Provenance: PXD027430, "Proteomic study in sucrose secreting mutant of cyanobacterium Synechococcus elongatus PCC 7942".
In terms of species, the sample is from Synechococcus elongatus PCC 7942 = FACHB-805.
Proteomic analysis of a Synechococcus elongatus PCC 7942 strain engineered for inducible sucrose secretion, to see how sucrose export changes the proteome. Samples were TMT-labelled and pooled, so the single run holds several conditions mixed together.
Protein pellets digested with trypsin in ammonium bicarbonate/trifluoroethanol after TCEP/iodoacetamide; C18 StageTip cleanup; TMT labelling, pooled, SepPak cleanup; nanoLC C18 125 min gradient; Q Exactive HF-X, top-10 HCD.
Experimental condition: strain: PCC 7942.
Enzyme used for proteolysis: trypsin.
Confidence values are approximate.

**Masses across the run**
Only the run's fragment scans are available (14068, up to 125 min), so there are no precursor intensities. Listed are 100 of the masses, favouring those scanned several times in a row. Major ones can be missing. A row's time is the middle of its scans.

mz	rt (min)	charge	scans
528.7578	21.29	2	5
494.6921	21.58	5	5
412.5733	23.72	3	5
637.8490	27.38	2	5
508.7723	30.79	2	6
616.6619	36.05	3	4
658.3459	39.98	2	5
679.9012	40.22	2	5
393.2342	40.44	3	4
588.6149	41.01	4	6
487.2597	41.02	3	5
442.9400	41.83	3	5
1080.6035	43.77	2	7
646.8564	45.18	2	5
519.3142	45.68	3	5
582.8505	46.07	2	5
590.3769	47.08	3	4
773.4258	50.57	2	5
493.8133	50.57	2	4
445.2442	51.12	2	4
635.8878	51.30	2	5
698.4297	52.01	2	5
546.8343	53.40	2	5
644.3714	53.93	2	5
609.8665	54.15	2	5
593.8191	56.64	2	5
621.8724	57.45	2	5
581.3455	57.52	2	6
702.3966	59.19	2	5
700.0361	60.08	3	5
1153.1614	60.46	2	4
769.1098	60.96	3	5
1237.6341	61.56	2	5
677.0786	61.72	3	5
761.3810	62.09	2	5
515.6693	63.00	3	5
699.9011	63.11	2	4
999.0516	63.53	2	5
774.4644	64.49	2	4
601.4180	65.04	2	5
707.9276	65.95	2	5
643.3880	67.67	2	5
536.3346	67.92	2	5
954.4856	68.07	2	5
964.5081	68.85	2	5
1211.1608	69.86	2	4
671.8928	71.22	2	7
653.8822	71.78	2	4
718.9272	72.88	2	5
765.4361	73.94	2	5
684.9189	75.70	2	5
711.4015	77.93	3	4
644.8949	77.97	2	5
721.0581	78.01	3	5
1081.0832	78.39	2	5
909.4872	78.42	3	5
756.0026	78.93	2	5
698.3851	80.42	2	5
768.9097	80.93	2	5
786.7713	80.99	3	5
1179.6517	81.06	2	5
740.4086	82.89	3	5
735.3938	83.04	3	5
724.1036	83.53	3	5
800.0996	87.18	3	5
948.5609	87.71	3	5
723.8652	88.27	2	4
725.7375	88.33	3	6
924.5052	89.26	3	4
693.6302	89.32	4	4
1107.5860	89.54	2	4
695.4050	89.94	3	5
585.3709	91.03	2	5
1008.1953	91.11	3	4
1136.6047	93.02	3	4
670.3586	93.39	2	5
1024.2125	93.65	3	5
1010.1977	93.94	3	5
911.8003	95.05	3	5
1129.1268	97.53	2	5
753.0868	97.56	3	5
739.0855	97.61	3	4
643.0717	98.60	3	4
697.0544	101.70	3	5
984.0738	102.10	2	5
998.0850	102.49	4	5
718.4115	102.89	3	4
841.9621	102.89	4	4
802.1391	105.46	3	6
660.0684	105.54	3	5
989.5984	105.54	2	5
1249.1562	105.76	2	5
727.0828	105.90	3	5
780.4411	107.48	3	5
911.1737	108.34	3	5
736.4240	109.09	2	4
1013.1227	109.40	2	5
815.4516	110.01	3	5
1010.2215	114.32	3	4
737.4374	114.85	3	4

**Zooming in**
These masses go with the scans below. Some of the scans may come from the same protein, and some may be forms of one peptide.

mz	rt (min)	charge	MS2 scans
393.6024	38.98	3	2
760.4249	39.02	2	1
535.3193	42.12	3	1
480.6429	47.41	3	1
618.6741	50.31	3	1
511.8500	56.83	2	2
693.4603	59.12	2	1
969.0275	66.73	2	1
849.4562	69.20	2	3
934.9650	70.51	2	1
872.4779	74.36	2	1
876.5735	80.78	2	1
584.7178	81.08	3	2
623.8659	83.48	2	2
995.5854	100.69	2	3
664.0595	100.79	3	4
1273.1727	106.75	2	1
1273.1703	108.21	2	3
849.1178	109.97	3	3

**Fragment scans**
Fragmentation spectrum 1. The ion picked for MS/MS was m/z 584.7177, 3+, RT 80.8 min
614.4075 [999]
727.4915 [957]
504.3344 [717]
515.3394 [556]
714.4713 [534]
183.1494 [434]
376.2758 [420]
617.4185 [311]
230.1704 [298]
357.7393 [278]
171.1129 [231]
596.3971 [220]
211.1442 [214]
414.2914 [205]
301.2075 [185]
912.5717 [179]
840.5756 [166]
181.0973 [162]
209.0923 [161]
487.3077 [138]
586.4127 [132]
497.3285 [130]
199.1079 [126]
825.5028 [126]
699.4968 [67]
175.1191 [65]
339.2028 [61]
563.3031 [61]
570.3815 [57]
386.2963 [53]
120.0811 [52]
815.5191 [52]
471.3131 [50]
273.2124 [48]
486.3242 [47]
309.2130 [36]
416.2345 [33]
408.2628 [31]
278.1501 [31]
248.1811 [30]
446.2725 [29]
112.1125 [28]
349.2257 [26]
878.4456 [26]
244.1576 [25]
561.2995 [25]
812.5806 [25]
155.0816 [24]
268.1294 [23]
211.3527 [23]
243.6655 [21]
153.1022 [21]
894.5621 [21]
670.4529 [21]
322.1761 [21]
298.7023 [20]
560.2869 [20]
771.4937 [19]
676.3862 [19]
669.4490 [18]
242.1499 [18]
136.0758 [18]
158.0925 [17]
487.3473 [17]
Leading candidate: (+229.16)-AITVLIPTPLQK(+229.16)
Estimated confidence: near certain
Protein: Uncharacterized protein (Synpcc7942_1781, Q31MA8)
Peaks accounted for:
171.1129: internal PT-CO
181.0973: internal PT-H2O
183.1494: internal IP-CO
199.1079: internal PT
211.1442: internal IP
230.1704: intact tag
242.1499: internal LQ
244.1576: y2-NH3++
273.2124: a1
301.2075: b1
309.2130: y3++
339.2028: internal PLQ
349.2257: y4-NH3++
357.7393: y4++
376.2758: y1
386.2963: a2
408.2628: y5++
414.2914: b2
486.3242: y2-H2O
487.3077: y2-NH3
487.3473: a3
497.3285: b3-H2O
504.3344: y2
515.3394: b3
586.4127: a4
596.3971: b4-H2O
614.4075: b4
617.4185: y3
699.4968: a5
714.4713: y4
727.4915: b5
812.5806: a6
815.5191: y5
840.5756: b6
894.5621: y6-H2O
912.5717: y6

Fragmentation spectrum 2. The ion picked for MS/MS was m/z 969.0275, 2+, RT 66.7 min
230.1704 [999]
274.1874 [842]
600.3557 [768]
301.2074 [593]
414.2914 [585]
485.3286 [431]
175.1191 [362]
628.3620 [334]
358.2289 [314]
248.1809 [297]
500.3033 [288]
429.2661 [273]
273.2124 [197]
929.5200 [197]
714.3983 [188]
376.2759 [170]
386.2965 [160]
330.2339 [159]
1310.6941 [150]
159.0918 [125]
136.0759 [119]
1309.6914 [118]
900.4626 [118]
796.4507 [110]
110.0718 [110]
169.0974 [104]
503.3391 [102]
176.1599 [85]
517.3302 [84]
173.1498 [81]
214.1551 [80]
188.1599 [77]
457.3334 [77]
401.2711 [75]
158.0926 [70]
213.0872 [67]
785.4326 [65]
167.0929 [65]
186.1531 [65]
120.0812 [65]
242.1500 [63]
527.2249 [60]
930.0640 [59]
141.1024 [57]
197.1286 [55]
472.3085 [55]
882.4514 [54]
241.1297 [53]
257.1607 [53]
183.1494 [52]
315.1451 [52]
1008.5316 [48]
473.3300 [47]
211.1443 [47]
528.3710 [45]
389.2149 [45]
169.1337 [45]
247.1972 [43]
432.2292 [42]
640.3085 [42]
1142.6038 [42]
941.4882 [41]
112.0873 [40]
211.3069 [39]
Leading candidate: (+229.16)-QAAQPAPDWQLIDVR
Estimated confidence: near certain
Protein: Rhodanese-like (Synpcc7942_0615, Q31QM2)
Peaks accounted for:
112.0873: imm(R-NH3)
158.0926: y1-NH3
159.0918: imm(W)
175.1191: y1
230.1704: intact tag
257.1607: y2-NH3
274.1874: y2
330.2339: a1
358.2289: b1
389.2149: y3
401.2711: a2
429.2661: b2
472.3085: a3
500.3033: b3
527.2249: internal PDWQ
628.3620: b4
640.3085: internal PDWQL
796.4507: b6
929.5200: y7
1008.5316: b8
1309.6914: y11
1310.6941: y11 isotope

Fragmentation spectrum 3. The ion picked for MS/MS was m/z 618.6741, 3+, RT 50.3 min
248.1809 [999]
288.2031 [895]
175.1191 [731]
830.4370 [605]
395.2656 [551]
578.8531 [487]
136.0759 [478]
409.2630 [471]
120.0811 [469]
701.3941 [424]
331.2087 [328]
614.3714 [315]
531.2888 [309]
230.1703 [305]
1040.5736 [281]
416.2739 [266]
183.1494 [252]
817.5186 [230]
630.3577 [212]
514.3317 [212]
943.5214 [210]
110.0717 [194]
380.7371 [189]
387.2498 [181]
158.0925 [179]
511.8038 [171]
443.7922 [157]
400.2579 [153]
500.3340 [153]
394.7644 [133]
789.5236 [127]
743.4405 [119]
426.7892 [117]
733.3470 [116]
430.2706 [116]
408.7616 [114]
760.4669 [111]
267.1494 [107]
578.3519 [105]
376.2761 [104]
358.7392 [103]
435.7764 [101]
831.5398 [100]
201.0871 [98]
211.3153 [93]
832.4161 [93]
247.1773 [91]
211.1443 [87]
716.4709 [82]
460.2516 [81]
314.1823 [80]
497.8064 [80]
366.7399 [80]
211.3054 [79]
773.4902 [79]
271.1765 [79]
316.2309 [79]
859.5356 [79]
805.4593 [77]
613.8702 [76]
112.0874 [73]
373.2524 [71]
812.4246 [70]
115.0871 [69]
Leading candidate: (+229.16)-RFLNVYVNSEDIR
Estimated confidence: near certain
Protein: Uncharacterized protein (Synpcc7942_1781, Q31MA8)
Peaks accounted for:
112.0874: imm(R-NH3)
120.0811: imm(F)
136.0759: imm(Y)
158.0925: y1-NH3
175.1191: y1
230.1703: intact tag
271.1765: y2-NH3
288.2031: y2
380.7371: b4++
430.2706: b5++
511.8038: b6++
733.3470: y6
743.4405: b4-NH3
760.4669: b4
831.5398: a5
832.4161: y7
859.5356: b5

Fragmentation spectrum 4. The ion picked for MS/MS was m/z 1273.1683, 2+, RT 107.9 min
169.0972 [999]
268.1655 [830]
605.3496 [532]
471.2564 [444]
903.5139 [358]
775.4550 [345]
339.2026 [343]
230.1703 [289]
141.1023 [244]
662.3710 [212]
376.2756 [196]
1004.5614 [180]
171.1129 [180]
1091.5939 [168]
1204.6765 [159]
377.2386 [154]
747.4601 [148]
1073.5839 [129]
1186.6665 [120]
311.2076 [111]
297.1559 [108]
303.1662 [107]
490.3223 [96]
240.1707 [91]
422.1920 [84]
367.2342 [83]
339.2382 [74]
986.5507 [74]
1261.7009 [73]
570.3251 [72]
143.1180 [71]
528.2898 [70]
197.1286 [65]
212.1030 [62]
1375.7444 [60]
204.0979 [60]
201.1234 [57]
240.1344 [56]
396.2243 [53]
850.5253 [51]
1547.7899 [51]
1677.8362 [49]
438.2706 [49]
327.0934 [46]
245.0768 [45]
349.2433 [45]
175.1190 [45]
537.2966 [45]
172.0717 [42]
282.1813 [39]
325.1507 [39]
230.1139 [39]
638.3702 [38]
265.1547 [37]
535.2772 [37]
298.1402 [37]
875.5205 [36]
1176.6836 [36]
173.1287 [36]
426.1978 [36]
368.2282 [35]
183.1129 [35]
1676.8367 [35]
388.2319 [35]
Leading candidate: (+229.16)-FLDGIQTSLGNGDEVSIVPAVAGG
Estimated confidence: near certain
Protein: Uncharacterized protein (Synpcc7942_1781, Q31MA8)
Peaks accounted for:
141.1023: internal PA-CO
143.1180: internal GI-CO
169.0972: internal PA
171.1129: internal GI
172.0717: internal GN
173.1287: internal SL-CO
183.1129: internal SL-H2O
197.1286: internal VP
201.1234: internal SL
204.0979: y3
212.1030: internal QT-H2O
230.1139: internal QT
230.1703: intact tag
245.0768: internal DE
268.1655: internal VPA
303.1662: y4
339.2026: internal PAVA
349.2433: a1
367.2342: internal VPAV
377.2386: b1
396.2243: internal PAVAG
471.2564: y6
490.3223: b2
570.3251: y7
605.3496: b3
662.3710: b4
747.4601: a5
775.4550: b5
875.5205: a6
903.5139: b6
986.5507: b7-H2O
1004.5614: b7
1073.5839: b8-H2O
1091.5939: b8
1176.6836: a9
1186.6665: b9-H2O
1204.6765: b9
1261.7009: b10
1375.7444: b11
1547.7899: b13
1676.8367: b14
1677.8362: b14 isotope

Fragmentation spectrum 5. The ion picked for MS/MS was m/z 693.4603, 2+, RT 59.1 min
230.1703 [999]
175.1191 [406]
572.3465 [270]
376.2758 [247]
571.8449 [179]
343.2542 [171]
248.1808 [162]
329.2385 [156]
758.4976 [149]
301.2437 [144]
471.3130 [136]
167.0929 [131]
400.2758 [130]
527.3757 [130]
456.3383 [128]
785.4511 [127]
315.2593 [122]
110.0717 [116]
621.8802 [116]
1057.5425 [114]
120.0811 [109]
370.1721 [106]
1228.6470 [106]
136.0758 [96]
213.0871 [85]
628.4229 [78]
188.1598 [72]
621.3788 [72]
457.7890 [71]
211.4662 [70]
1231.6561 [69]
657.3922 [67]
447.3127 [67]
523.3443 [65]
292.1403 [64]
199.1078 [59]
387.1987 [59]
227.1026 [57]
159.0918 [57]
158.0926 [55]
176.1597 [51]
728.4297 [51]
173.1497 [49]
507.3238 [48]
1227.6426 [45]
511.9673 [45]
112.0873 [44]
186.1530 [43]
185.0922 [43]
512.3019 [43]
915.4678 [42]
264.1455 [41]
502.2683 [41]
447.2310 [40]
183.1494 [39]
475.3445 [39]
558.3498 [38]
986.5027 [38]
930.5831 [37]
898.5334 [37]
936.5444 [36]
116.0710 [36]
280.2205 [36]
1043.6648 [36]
Leading candidate: (+229.16)-ILATPTLAK(+229.16)
Estimated confidence: near certain
Protein: Circadian clock oscillator protein KaiB (kaiB, Q79PF5)
Peaks accounted for:
230.1703: intact tag
315.2593: a1
343.2542: b1
376.2758: y1
447.3127: y2
456.3383: b2
527.3757: b3
628.4229: b4
758.4976: y5
930.5831: y7
1043.6648: y8

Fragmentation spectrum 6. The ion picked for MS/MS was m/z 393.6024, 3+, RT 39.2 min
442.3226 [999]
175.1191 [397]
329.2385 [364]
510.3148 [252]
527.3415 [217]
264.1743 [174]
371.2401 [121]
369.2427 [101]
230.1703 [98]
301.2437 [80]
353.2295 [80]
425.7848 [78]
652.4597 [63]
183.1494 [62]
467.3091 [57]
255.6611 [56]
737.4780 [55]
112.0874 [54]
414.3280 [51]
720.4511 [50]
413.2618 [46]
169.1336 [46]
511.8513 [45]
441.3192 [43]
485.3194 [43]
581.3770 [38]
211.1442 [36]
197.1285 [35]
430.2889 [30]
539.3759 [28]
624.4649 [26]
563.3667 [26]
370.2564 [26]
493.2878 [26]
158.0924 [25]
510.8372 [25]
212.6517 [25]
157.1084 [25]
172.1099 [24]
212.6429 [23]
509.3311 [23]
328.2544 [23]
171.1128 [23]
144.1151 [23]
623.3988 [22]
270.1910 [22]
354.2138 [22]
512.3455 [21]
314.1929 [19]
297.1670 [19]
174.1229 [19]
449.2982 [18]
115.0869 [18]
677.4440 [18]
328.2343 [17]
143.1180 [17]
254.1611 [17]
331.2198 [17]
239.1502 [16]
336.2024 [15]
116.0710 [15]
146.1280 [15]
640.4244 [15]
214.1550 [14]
Leading candidate: (+229.16)-VLPLPVRR
Estimated confidence: near certain
Protein: Circadian clock oscillator protein KaiB (kaiB, Q79PF5)
Peaks accounted for:
112.0874: imm(R-NH3)
157.1084: y1-H2O
158.0924: y1-NH3
169.1336: internal PV-CO
175.1191: y1
183.1494: internal LP-CO
197.1285: internal PV
211.1442: internal LP
230.1703: intact tag
255.6611: y4-NH3++
264.1743: y4++
301.2437: a1
314.1929: y2-NH3
329.2385: b1
331.2198: y2
353.2295: internal PVR
369.2427: y6++
413.2618: y3-NH3
414.3280: a2
425.7848: y7++
430.2889: y3
442.3226: b2
509.3311: y4-H2O
510.3148: y4-NH3
527.3415: y4
539.3759: b3
563.3667: internal PLPVR
623.3988: y5-NH3
624.4649: a4
640.4244: y5
652.4597: b4
720.4511: y6-NH3
737.4780: y6

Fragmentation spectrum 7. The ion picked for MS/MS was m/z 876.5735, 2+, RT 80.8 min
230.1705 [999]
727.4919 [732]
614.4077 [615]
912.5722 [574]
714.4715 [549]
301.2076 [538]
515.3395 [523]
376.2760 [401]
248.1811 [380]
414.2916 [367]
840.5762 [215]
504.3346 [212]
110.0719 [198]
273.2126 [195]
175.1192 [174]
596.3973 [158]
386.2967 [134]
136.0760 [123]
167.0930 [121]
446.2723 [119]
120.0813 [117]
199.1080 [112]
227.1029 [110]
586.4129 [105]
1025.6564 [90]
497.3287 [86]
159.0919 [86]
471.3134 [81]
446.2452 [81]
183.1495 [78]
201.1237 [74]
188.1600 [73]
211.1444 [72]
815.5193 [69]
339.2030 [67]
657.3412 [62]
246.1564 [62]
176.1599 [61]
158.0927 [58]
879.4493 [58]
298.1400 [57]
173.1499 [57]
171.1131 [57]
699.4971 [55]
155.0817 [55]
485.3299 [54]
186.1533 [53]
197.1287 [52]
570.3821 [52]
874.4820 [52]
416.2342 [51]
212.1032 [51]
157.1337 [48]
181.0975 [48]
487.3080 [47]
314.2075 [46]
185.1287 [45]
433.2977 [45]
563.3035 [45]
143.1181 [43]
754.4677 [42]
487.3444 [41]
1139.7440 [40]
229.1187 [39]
Same neutral mass as scan 1, in a different charge state and at about the same time. The peaks in common include that scan's b4, b5, b6, y1, y2, y4, y5 and y6.
Leading candidate: (+229.16)-AITVLIPTPLQK(+229.16)
Estimated confidence: near certain
Protein: Uncharacterized protein (Synpcc7942_1781, Q31MA8)
Peaks accounted for:
171.1131: internal PT-CO
181.0975: internal PT-H2O
183.1495: internal IP-CO
199.1080: internal PT
201.1237: internal TV
211.1444: internal IP
230.1705: intact tag
273.2126: a1
301.2076: b1
314.2075: internal ITV
339.2030: internal PLQ
376.2760: y1
386.2967: a2
414.2916: b2
487.3080: y2-NH3
487.3444: a3
497.3287: b3-H2O
504.3346: y2
515.3395: b3
586.4129: a4
596.3973: b4-H2O
614.4077: b4
699.4971: a5
714.4715: y4
727.4919: b5
815.5193: y5
840.5762: b6
912.5722: y6
1025.6564: y7

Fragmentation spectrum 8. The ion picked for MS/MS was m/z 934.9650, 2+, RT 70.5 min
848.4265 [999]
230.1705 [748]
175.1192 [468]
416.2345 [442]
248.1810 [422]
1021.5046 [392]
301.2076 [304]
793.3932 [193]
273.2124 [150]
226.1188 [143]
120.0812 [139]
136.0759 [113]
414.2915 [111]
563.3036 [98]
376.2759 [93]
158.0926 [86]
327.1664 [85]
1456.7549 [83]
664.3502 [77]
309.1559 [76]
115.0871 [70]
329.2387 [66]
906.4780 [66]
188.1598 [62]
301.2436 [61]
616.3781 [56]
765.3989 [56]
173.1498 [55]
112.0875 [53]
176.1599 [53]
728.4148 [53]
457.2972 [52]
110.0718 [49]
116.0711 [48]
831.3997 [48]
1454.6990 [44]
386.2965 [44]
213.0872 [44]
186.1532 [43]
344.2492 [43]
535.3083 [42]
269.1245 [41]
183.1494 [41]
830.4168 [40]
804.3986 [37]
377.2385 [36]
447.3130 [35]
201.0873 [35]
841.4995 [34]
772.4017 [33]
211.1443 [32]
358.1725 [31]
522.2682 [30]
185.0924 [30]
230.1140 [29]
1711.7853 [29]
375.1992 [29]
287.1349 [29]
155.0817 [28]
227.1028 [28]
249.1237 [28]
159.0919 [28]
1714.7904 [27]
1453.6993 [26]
Leading candidate: (+229.16)-ADFTEIDPQTFAER
Estimated confidence: near certain
Protein: Rhodanese-like (Synpcc7942_0615, Q31QM2)
Peaks accounted for:
112.0875: imm(R-NH3)
120.0812: imm(F)
158.0926: y1-NH3
175.1192: y1
185.0924: internal DP-CO
201.0873: internal AE
213.0872: internal DP
226.1188: internal PQ
230.1140: internal QT
230.1705: intact tag
249.1237: internal FT
273.2124: a1
287.1349: y2-NH3
301.2076: b1
309.1559: internal PQT-H2O
327.1664: internal PQT
358.1725: y3-NH3
375.1992: y3
416.2345: b2
522.2682: y4
535.3083: a3
563.3036: b3
664.3502: b4
765.3989: a5
793.3932: b5
830.4168: y7-H2O
831.3997: y7-NH3
848.4265: y7
906.4780: b6
1021.5046: b7
1453.6993: y12
1454.6990: y12 isotope

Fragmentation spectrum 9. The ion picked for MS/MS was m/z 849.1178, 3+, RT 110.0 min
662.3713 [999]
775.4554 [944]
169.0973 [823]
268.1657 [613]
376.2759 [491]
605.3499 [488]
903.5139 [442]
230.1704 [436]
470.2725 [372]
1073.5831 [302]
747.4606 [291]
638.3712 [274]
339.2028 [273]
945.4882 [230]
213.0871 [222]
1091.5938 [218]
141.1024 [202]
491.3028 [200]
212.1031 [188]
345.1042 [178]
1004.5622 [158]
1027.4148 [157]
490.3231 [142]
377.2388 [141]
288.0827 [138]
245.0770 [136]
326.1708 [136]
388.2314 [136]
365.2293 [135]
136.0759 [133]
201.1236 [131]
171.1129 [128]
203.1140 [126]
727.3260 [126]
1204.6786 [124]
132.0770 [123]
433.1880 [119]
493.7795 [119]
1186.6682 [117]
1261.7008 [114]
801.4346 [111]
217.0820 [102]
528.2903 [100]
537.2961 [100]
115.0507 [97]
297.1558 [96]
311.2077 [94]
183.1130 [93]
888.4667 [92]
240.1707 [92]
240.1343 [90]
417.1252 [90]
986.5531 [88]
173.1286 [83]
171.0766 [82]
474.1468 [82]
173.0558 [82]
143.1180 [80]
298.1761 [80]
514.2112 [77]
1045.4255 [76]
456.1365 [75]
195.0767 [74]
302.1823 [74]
The same neutral mass as scan 4, in a different charge state, but 2 min later. The peaks in common include scan 4's b3, b4, b5, b6, b7, b8, b9 and b10.
Leading candidate: (+229.16)-FLDGIQTSLGNGDEVSIVPAVAGG
Estimated confidence: very likely
Protein: Uncharacterized protein (Synpcc7942_1781, Q31MA8)
Peaks accounted for:
115.0507: y2-H2O
230.1704: intact tag
268.1657: internal VPA
339.2028: internal PAVA
377.2388: b1
490.3231: b2
605.3499: b3
662.3713: b4
747.4606: a5
775.4554: b5
903.5139: b6
986.5531: b7-H2O
1004.5622: b7
1073.5831: b8-H2O
1091.5938: b8
1186.6682: b9-H2O
1204.6786: b9
1261.7008: b10

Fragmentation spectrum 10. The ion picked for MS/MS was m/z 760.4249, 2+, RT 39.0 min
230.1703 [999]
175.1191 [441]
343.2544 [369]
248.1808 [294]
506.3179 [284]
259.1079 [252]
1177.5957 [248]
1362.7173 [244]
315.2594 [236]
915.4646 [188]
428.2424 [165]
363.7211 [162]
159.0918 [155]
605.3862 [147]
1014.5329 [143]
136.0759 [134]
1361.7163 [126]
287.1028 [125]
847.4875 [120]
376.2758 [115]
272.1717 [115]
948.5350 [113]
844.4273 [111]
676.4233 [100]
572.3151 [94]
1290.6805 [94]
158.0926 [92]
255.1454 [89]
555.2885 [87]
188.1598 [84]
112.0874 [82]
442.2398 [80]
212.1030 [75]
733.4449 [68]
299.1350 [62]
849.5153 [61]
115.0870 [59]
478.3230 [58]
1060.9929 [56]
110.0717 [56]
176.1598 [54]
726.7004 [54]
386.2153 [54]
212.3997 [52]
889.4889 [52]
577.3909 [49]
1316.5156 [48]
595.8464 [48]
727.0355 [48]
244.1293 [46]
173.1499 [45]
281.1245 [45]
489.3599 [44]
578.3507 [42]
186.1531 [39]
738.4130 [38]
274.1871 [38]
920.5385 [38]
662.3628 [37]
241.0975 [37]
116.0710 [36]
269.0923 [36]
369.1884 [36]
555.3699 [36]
Leading candidate: (+229.16)-LYVAGNTPNSVR
Estimated confidence: near certain
Protein: Circadian clock oscillator protein KaiB (kaiB, Q79PF5)
Peaks accounted for:
112.0874: imm(R-NH3)
136.0759: imm(Y)
158.0926: y1-NH3
175.1191: y1
212.1030: internal PN
230.1703: intact tag
274.1871: y2
281.1245: internal PNS-H2O
299.1350: internal PNS
315.2594: a1
343.2544: b1
478.3230: a2
506.3179: b2
555.2885: y5-NH3
572.3151: y5
577.3909: a3
605.3862: b3
676.4233: b4
733.4449: b5
844.4273: y8
847.4875: b6
915.4646: y9
920.5385: a7
948.5350: b7
1014.5329: y10
1177.5957: y11

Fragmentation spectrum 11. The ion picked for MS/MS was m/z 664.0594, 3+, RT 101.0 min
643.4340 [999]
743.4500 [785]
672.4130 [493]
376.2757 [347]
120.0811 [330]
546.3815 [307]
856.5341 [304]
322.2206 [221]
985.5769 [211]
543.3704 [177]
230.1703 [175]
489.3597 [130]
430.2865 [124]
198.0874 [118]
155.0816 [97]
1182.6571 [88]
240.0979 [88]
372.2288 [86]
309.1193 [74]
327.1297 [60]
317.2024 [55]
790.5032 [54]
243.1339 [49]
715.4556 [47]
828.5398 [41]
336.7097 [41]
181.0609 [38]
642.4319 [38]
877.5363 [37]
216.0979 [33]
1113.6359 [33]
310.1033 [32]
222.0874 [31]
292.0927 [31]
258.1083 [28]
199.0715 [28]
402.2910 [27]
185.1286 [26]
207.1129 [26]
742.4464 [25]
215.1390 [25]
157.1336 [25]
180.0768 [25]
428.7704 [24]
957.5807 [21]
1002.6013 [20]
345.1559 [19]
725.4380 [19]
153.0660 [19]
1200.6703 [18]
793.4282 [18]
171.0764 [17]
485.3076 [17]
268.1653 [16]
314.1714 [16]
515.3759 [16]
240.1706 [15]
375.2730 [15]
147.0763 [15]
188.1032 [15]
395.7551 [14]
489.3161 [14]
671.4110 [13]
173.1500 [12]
Leading candidate: (+229.16)-SLLEALEQSFPGIK(+229.16)
Estimated confidence: near certain
Protein: Uncharacterized protein (Synpcc7942_1781, Q31MA8)
Peaks accounted for:
120.0811: imm(F)
155.0816: internal PG
157.1336: internal AL-CO
185.1286: internal AL
188.1032: internal QS-CO
198.0874: internal QS-H2O
215.1390: internal LE-CO
216.0979: internal QS
230.1703: intact tag
240.0979: internal EQ-H2O
243.1339: internal LE
258.1083: internal EQ
268.1653: internal PGI
314.1714: internal LEA
317.2024: b1
322.2206: y4++
376.2757: y1
395.7551: y5++
402.2910: a2
430.2865: b2
489.3597: y2
515.3759: a3
543.3704: b3
546.3815: y3
643.4340: y4
672.4130: b4
715.4556: a5
725.4380: b5-H2O
743.4500: b5
790.5032: y5
828.5398: a6
856.5341: b6
877.5363: y6
957.5807: a7
985.5769: b7
1113.6359: b8
1182.6571: b9-H2O
1200.6703: b9

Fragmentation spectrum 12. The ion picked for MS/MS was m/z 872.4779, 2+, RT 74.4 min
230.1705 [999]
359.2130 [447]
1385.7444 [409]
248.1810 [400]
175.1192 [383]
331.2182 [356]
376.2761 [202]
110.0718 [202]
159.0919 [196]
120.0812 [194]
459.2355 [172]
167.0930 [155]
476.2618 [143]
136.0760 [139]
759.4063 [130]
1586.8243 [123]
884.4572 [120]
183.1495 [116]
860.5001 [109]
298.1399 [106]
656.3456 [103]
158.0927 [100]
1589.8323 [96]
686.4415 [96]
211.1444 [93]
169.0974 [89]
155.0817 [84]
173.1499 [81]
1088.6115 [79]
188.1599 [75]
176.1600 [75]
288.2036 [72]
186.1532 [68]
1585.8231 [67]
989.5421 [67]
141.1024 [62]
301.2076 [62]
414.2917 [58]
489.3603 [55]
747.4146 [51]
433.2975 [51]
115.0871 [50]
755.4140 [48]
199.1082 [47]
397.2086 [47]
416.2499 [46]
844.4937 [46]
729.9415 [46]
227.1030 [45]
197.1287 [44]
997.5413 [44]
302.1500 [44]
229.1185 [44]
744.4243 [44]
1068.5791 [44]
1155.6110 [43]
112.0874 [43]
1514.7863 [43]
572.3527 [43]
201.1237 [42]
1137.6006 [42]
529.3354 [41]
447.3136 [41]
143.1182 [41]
Leading candidate: (+229.16)-EPAEVELASLPGFR
Estimated confidence: near certain
Protein: Rhodanese-like (Synpcc7942_0615, Q31QM2)
Peaks accounted for:
112.0874: imm(R-NH3)
120.0812: imm(F)
158.0927: y1-NH3
175.1192: y1
230.1705: intact tag
298.1399: internal PAE
302.1500: internal PGF
331.2182: a1
359.2130: b1
397.2086: internal PAEV
459.2355: y4-NH3
476.2618: y4
656.3456: b4
747.4146: y7
755.4140: b5
860.5001: y8
884.4572: b6
989.5421: y9
997.5413: b7
1068.5791: b8
1088.6115: y10
1137.6006: b9-H2O
1155.6110: b9
1385.7444: y13

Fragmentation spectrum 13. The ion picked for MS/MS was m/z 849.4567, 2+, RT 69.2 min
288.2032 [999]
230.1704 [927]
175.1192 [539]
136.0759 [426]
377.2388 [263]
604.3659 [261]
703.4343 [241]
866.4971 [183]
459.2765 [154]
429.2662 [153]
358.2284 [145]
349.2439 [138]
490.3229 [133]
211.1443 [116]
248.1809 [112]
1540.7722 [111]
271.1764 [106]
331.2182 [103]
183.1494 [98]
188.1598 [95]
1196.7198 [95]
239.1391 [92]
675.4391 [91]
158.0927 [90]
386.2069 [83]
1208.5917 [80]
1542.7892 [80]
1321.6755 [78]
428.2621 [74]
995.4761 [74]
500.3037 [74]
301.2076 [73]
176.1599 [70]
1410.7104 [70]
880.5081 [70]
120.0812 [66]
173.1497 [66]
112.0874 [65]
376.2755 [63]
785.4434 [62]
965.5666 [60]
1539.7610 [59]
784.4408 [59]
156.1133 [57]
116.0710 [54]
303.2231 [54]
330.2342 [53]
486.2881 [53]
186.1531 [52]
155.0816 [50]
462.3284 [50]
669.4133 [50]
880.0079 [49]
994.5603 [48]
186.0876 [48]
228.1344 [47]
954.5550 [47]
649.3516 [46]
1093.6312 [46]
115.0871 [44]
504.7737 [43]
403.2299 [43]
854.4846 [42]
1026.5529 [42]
Relative to scan 3, this peptide measures about 156.10 Da lighter. Recurring here: that scan's y1 and y2. Moved by the same mass: that scan's b4 to 604.3659 (b3 here), b5 to 703.4343 (b4 here).
Leading candidate: (+229.16)-FLNVYVNSEDIR
Estimated confidence: near certain
Protein: Uncharacterized protein (Synpcc7942_1781, Q31MA8)
Peaks accounted for:
112.0874: imm(R-NH3)
120.0812: imm(F)
136.0759: imm(Y)
158.0927: y1-NH3
175.1192: y1
228.1344: internal LN
230.1704: intact tag
271.1764: y2-NH3
288.2032: y2
349.2439: a1
377.2388: b1
386.2069: y3-NH3
403.2299: y3
462.3284: a2
490.3229: b2
604.3659: b3
675.4391: a4
703.4343: b4
866.4971: b5
965.5666: b6
995.4761: y8
1208.5917: y10
1321.6755: y11
1410.7104: b10

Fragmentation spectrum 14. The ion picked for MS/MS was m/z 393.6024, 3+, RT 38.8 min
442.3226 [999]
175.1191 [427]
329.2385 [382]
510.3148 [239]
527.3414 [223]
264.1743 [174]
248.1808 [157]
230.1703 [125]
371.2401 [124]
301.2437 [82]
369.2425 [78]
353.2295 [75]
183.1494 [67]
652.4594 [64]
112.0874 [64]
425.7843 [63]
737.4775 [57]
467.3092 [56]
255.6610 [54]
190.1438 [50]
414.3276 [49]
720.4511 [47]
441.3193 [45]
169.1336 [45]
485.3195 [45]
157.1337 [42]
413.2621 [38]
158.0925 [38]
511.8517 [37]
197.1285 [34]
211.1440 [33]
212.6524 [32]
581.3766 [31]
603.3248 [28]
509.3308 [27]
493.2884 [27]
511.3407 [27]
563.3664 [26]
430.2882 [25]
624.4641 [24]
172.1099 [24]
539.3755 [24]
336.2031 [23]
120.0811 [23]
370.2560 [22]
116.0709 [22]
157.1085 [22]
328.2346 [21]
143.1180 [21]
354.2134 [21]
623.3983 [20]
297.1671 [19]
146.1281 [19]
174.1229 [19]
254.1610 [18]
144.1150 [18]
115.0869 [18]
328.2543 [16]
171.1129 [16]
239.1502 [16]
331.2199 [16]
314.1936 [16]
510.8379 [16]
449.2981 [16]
The same precursor as scan 6 and at about the same time. Recurring here: that scan's y1, y2, y3, y4, y4++, y6, y6++ and y7++.
Leading candidate: (+229.16)-VLPLPVRR
Estimated confidence: near certain
Protein: Circadian clock oscillator protein KaiB (kaiB, Q79PF5)
Peaks accounted for:
112.0874: imm(R-NH3)
157.1085: y1-H2O
158.0925: y1-NH3
169.1336: internal PV-CO
175.1191: y1
183.1494: internal LP-CO
197.1285: internal PV
211.1440: internal LP
230.1703: intact tag
255.6610: y4-NH3++
264.1743: y4++
301.2437: a1
314.1936: y2-NH3
329.2385: b1
331.2199: y2
353.2295: internal PVR
369.2425: y6++
413.2621: y3-NH3
414.3276: a2
425.7843: y7++
430.2882: y3
442.3226: b2
509.3308: y4-H2O
510.3148: y4-NH3
527.3414: y4
539.3755: b3
563.3664: internal PLPVR
623.3983: y5-NH3
624.4641: a4
652.4594: b4
720.4511: y6-NH3
737.4775: y6

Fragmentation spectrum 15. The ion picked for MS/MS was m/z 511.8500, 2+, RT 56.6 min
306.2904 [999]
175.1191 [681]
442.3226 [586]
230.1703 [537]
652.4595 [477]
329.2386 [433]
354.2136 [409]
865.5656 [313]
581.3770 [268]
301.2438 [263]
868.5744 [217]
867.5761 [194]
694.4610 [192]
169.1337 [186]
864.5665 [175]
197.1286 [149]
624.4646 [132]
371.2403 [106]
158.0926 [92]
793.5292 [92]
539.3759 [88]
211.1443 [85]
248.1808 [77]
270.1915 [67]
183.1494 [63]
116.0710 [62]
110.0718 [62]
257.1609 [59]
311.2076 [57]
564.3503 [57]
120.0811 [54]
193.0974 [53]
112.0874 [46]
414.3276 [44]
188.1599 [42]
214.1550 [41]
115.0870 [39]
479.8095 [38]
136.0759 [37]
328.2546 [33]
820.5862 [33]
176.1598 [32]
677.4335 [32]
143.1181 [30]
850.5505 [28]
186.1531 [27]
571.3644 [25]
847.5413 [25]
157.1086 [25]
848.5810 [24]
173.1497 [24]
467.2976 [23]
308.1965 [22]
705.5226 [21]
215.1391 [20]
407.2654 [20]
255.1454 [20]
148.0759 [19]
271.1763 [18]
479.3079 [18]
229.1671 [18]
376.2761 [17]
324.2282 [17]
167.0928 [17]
Compared with scan 6, the neutral mass is about 156.10 Da lighter. Shared peaks include that scan's b1, b2, b3, b4 and y1. Shifted by that mass: that scan's y4 to 371.2403 (y3 here), y6 to 581.3770 (y5 here).
Leading candidate: (+229.16)-VLPLPVR
Estimated confidence: near certain
Protein: Circadian clock oscillator protein KaiB (kaiB, Q79PF5)
Peaks accounted for:
112.0874: imm(R-NH3)
157.1086: y1-H2O
158.0926: y1-NH3
169.1337: internal PV-CO
175.1191: y1
183.1494: internal LP-CO
197.1286: internal PV
211.1443: internal LP
230.1703: intact tag
257.1609: y2-NH3
301.2438: a1
308.1965: internal PLP
324.2282: internal LPL
329.2386: b1
354.2136: y3-NH3
371.2403: y3
407.2654: internal PLPV
414.3276: a2
442.3226: b2
467.2976: y4-NH3
539.3759: b3
564.3503: y5-NH3
581.3770: y5
624.4646: a4
652.4595: b4
677.4335: y6-NH3
694.4610: y6
820.5862: a6
848.5810: b6

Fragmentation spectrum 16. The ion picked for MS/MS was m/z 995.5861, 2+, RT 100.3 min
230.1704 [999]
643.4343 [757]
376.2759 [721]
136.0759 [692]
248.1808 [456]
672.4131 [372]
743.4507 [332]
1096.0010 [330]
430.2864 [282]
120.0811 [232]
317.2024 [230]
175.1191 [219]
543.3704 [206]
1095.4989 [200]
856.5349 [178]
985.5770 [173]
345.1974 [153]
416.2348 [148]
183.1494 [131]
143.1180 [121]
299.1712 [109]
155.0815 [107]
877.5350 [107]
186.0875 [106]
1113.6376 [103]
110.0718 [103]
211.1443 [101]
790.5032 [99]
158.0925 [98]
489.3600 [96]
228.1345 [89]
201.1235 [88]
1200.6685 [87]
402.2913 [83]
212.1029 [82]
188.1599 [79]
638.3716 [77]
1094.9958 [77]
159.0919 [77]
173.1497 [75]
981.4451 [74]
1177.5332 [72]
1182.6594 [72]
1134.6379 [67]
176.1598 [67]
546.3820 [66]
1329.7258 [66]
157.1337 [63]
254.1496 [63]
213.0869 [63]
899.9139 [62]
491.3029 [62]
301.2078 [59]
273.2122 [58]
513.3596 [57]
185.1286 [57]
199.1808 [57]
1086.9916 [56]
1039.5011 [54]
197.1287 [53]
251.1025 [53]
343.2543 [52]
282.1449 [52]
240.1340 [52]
Same neutral mass as scan 11, in a different charge state. Shared peaks include that scan's b8, b9, y1, y2, y3, y4, y5 and y6.
Leading candidate: (+229.16)-SLLEALEQSFPGIK(+229.16)
Estimated confidence: near certain
Protein: Uncharacterized protein (Synpcc7942_1781, Q31MA8)
Peaks accounted for:
120.0811: imm(F)
155.0815: internal PG
157.1337: internal AL-CO
185.1286: internal AL
230.1704: intact tag
317.2024: b1
376.2759: y1
402.2913: a2
430.2864: b2
489.3600: y2
543.3704: b3
546.3820: y3
643.4343: y4
672.4131: b4
743.4507: b5
790.5032: y5
856.5349: b6
877.5350: y6
985.5770: b7
1113.6376: b8
1134.6379: y8
1182.6594: b9-H2O
1200.6685: b9
1329.7258: b10-H2O

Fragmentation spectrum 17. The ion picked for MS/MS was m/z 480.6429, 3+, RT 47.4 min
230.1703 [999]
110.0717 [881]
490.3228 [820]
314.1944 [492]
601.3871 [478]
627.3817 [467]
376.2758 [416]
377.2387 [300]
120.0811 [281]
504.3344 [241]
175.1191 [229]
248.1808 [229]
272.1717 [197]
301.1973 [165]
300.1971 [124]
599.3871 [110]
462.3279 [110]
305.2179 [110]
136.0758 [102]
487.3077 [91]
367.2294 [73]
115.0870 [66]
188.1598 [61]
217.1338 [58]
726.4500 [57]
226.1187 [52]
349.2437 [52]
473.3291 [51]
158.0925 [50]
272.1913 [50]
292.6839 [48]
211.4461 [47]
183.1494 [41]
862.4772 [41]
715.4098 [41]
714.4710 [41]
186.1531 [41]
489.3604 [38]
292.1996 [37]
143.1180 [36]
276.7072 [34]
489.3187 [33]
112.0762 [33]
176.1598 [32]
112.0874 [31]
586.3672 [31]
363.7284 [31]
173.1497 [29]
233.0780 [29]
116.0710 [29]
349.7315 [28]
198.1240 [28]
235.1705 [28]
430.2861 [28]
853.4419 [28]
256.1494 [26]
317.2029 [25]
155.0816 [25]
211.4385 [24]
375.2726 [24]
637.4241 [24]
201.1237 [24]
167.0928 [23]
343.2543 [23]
Leading candidate: (+229.16)-FIHVLPQK(+229.16)
Estimated confidence: near certain
Protein: DUF1997 domain-containing protein (Synpcc7942_0072, Q31S65)
Peaks accounted for:
110.0717: imm(H)
120.0811: imm(F)
198.1240: internal PQ-CO
226.1187: internal PQ
230.1703: intact tag
292.6839: y3-NH3++
301.1973: y3++
314.1944: b3++
349.2437: a1
363.7284: b4++
376.2758: y1
377.2387: b1
462.3279: a2
487.3077: y2-NH3
490.3228: b2
504.3344: y2
599.3871: a3
601.3871: y3
627.3817: b3
714.4710: y4
726.4500: b4

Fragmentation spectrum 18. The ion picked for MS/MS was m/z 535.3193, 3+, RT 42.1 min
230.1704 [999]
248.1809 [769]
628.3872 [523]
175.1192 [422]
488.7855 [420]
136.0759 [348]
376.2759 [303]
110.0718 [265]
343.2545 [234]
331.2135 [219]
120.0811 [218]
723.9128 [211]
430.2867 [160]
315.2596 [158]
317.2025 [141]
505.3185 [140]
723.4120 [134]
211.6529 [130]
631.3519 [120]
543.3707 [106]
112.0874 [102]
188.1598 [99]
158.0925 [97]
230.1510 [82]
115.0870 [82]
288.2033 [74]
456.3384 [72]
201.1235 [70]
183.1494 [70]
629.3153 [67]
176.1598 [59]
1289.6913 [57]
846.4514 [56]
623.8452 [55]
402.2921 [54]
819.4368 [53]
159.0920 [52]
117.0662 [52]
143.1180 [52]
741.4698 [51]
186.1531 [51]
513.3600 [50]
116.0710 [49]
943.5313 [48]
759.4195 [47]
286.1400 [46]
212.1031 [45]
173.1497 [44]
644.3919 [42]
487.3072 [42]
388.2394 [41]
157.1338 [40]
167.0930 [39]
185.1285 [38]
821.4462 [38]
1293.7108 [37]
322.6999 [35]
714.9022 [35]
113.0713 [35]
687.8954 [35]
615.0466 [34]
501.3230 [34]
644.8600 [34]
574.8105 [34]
Leading candidate: (+229.16)-IIGDLSDREK(+229.16)
Estimated confidence: near certain
Protein: Circadian clock oscillator protein KaiB (kaiB, Q79PF5)
Peaks accounted for:
112.0874: imm(R-NH3)
230.1704: intact tag
286.1400: internal IGD
315.2596: a1
322.6999: y3-NH3++
331.2135: y3++
343.2545: b1
376.2759: y1
456.3384: b2
487.3072: y2-H2O
488.7855: y6++
505.3185: y2
513.3600: b3
574.8105: y8++
628.3872: b4
631.3519: y9++
644.3919: y3-NH3
741.4698: b5
759.4195: y4-NH3
846.4514: y5-NH3
943.5313: b7

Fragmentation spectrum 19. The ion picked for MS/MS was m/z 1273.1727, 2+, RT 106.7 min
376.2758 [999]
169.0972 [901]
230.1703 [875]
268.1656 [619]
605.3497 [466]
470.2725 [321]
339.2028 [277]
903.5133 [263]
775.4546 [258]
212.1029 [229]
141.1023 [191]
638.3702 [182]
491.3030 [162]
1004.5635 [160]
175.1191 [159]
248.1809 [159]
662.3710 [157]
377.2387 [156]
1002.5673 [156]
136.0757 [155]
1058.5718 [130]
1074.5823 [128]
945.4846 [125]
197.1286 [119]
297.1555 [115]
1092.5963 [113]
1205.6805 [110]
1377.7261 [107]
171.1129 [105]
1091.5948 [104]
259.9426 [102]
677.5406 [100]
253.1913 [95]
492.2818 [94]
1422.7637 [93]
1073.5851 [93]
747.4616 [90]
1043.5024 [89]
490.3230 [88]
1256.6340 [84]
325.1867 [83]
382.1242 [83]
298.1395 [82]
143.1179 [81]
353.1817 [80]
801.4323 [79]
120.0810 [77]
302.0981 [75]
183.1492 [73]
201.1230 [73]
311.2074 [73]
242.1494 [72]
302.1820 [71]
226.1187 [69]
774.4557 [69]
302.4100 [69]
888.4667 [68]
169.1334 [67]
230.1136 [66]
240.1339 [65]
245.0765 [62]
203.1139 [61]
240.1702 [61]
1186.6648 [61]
The same neutral mass as scan 9, at another charge, but 3 min earlier. Recurring here: scan 9's b1, b2, b3, b4, b5, b6, b7 and b8.
Leading candidate: (+229.16)-FLDGIQTSLGNGDEVSIVPAVAGG
Estimated confidence: very likely
Protein: Uncharacterized protein (Synpcc7942_1781, Q31MA8)
Peaks accounted for:
120.0810: imm(F)
230.1703: intact tag
377.2387: b1
490.3230: b2
605.3497: b3
662.3710: b4
747.4616: a5
775.4546: b5
903.5133: b6
1004.5635: b7
1073.5851: b8-H2O
1091.5948: b8
1092.5963: b8 isotope
1186.6648: b9-H2O

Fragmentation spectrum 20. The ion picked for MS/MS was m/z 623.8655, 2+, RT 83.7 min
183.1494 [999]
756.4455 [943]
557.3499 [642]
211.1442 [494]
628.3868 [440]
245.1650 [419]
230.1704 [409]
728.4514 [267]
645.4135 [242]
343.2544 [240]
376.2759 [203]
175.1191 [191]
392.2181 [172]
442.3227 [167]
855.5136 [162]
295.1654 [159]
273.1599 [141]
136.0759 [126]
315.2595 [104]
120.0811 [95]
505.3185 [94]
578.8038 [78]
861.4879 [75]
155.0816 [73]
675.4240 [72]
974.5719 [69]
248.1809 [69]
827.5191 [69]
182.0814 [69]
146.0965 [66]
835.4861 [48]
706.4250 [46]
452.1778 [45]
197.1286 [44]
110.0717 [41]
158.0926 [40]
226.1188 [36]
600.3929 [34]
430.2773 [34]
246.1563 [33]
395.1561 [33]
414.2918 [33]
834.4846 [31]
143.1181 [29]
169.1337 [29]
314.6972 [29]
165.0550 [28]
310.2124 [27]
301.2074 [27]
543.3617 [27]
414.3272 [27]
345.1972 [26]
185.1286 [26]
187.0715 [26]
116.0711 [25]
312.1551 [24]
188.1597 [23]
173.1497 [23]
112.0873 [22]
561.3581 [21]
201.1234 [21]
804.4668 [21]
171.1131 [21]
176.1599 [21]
Leading candidate: (+229.16)-LVDAQVPLY
Estimated confidence: near certain
Protein: Rhodanese-like (Synpcc7942_0615, Q31QM2)
Peaks accounted for:
136.0759: imm(Y)
182.0814: y1
230.1704: intact tag
295.1654: y2
310.2124: internal VPL
315.2595: a1
343.2544: b1
392.2181: y3
414.3272: a2
442.3227: b2
557.3499: b3
600.3929: a4
628.3868: b4
728.4514: a5
756.4455: b5
827.5191: a6
855.5136: b6

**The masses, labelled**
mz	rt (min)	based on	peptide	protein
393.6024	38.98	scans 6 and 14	(+229.16)-VLPLPVRR	kaiB
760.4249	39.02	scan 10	(+229.16)-LYVAGNTPNSVR	kaiB
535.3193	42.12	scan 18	(+229.16)-IIGDLSDREK(+229.16)	kaiB
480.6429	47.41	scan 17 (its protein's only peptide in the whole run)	(+229.16)-FIHVLPQK(+229.16)	DUF1997 domain-containing protein (Q31S65) (rests on one peptide)
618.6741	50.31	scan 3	(+229.16)-RFLNVYVNSEDIR	Uncharacterized protein (Q31MA8)
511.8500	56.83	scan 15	(+229.16)-VLPLPVR	kaiB
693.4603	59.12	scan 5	(+229.16)-ILATPTLAK(+229.16)	kaiB
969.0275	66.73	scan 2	(+229.16)-QAAQPAPDWQLIDVR	Rhodanese-like (Q31QM2)
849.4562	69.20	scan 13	(+229.16)-FLNVYVNSEDIR	Uncharacterized protein (Q31MA8)
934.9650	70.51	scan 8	(+229.16)-ADFTEIDPQTFAER	Rhodanese-like (Q31QM2)
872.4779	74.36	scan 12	(+229.16)-EPAEVELASLPGFR	Rhodanese-like (Q31QM2)
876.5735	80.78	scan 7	(+229.16)-AITVLIPTPLQK(+229.16)	Uncharacterized protein (Q31MA8)
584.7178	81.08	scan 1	(+229.16)-AITVLIPTPLQK(+229.16)	Uncharacterized protein (Q31MA8)
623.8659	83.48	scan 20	(+229.16)-LVDAQVPLY	Rhodanese-like (Q31QM2)
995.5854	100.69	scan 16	(+229.16)-SLLEALEQSFPGIK(+229.16)	Uncharacterized protein (Q31MA8)
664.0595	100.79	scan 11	(+229.16)-SLLEALEQSFPGIK(+229.16)	Uncharacterized protein (Q31MA8)
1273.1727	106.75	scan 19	(+229.16)-FLDGIQTSLGNGDEVSIVPAVAGG	Uncharacterized protein (Q31MA8)
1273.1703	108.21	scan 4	(+229.16)-FLDGIQTSLGNGDEVSIVPAVAGG	Uncharacterized protein (Q31MA8)
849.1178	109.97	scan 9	(+229.16)-FLDGIQTSLGNGDEVSIVPAVAGG	Uncharacterized protein (Q31MA8)

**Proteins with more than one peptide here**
- Scans 1, 3, 4, 7, 9, 11, 13, 16 and 19: 5 peptides of Uncharacterized protein (Synpcc7942_1781, Q31MA8). These scans cover residues 2-13, 30-43 and 55-91 of its 91 residues.
- Scans 2, 8, 12 and 20: 4 peptides of Rhodanese-like (Synpcc7942_0615, Q31QM2). These scans cover residues 2-44 and 106-114 of its 114 residues.
- Scans 5, 6, 10, 14, 15 and 18: 5 peptides of Circadian clock oscillator protein KaiB (kaiB, Q79PF5). These scans cover residues 11-22 and 58-84 of its 102 residues.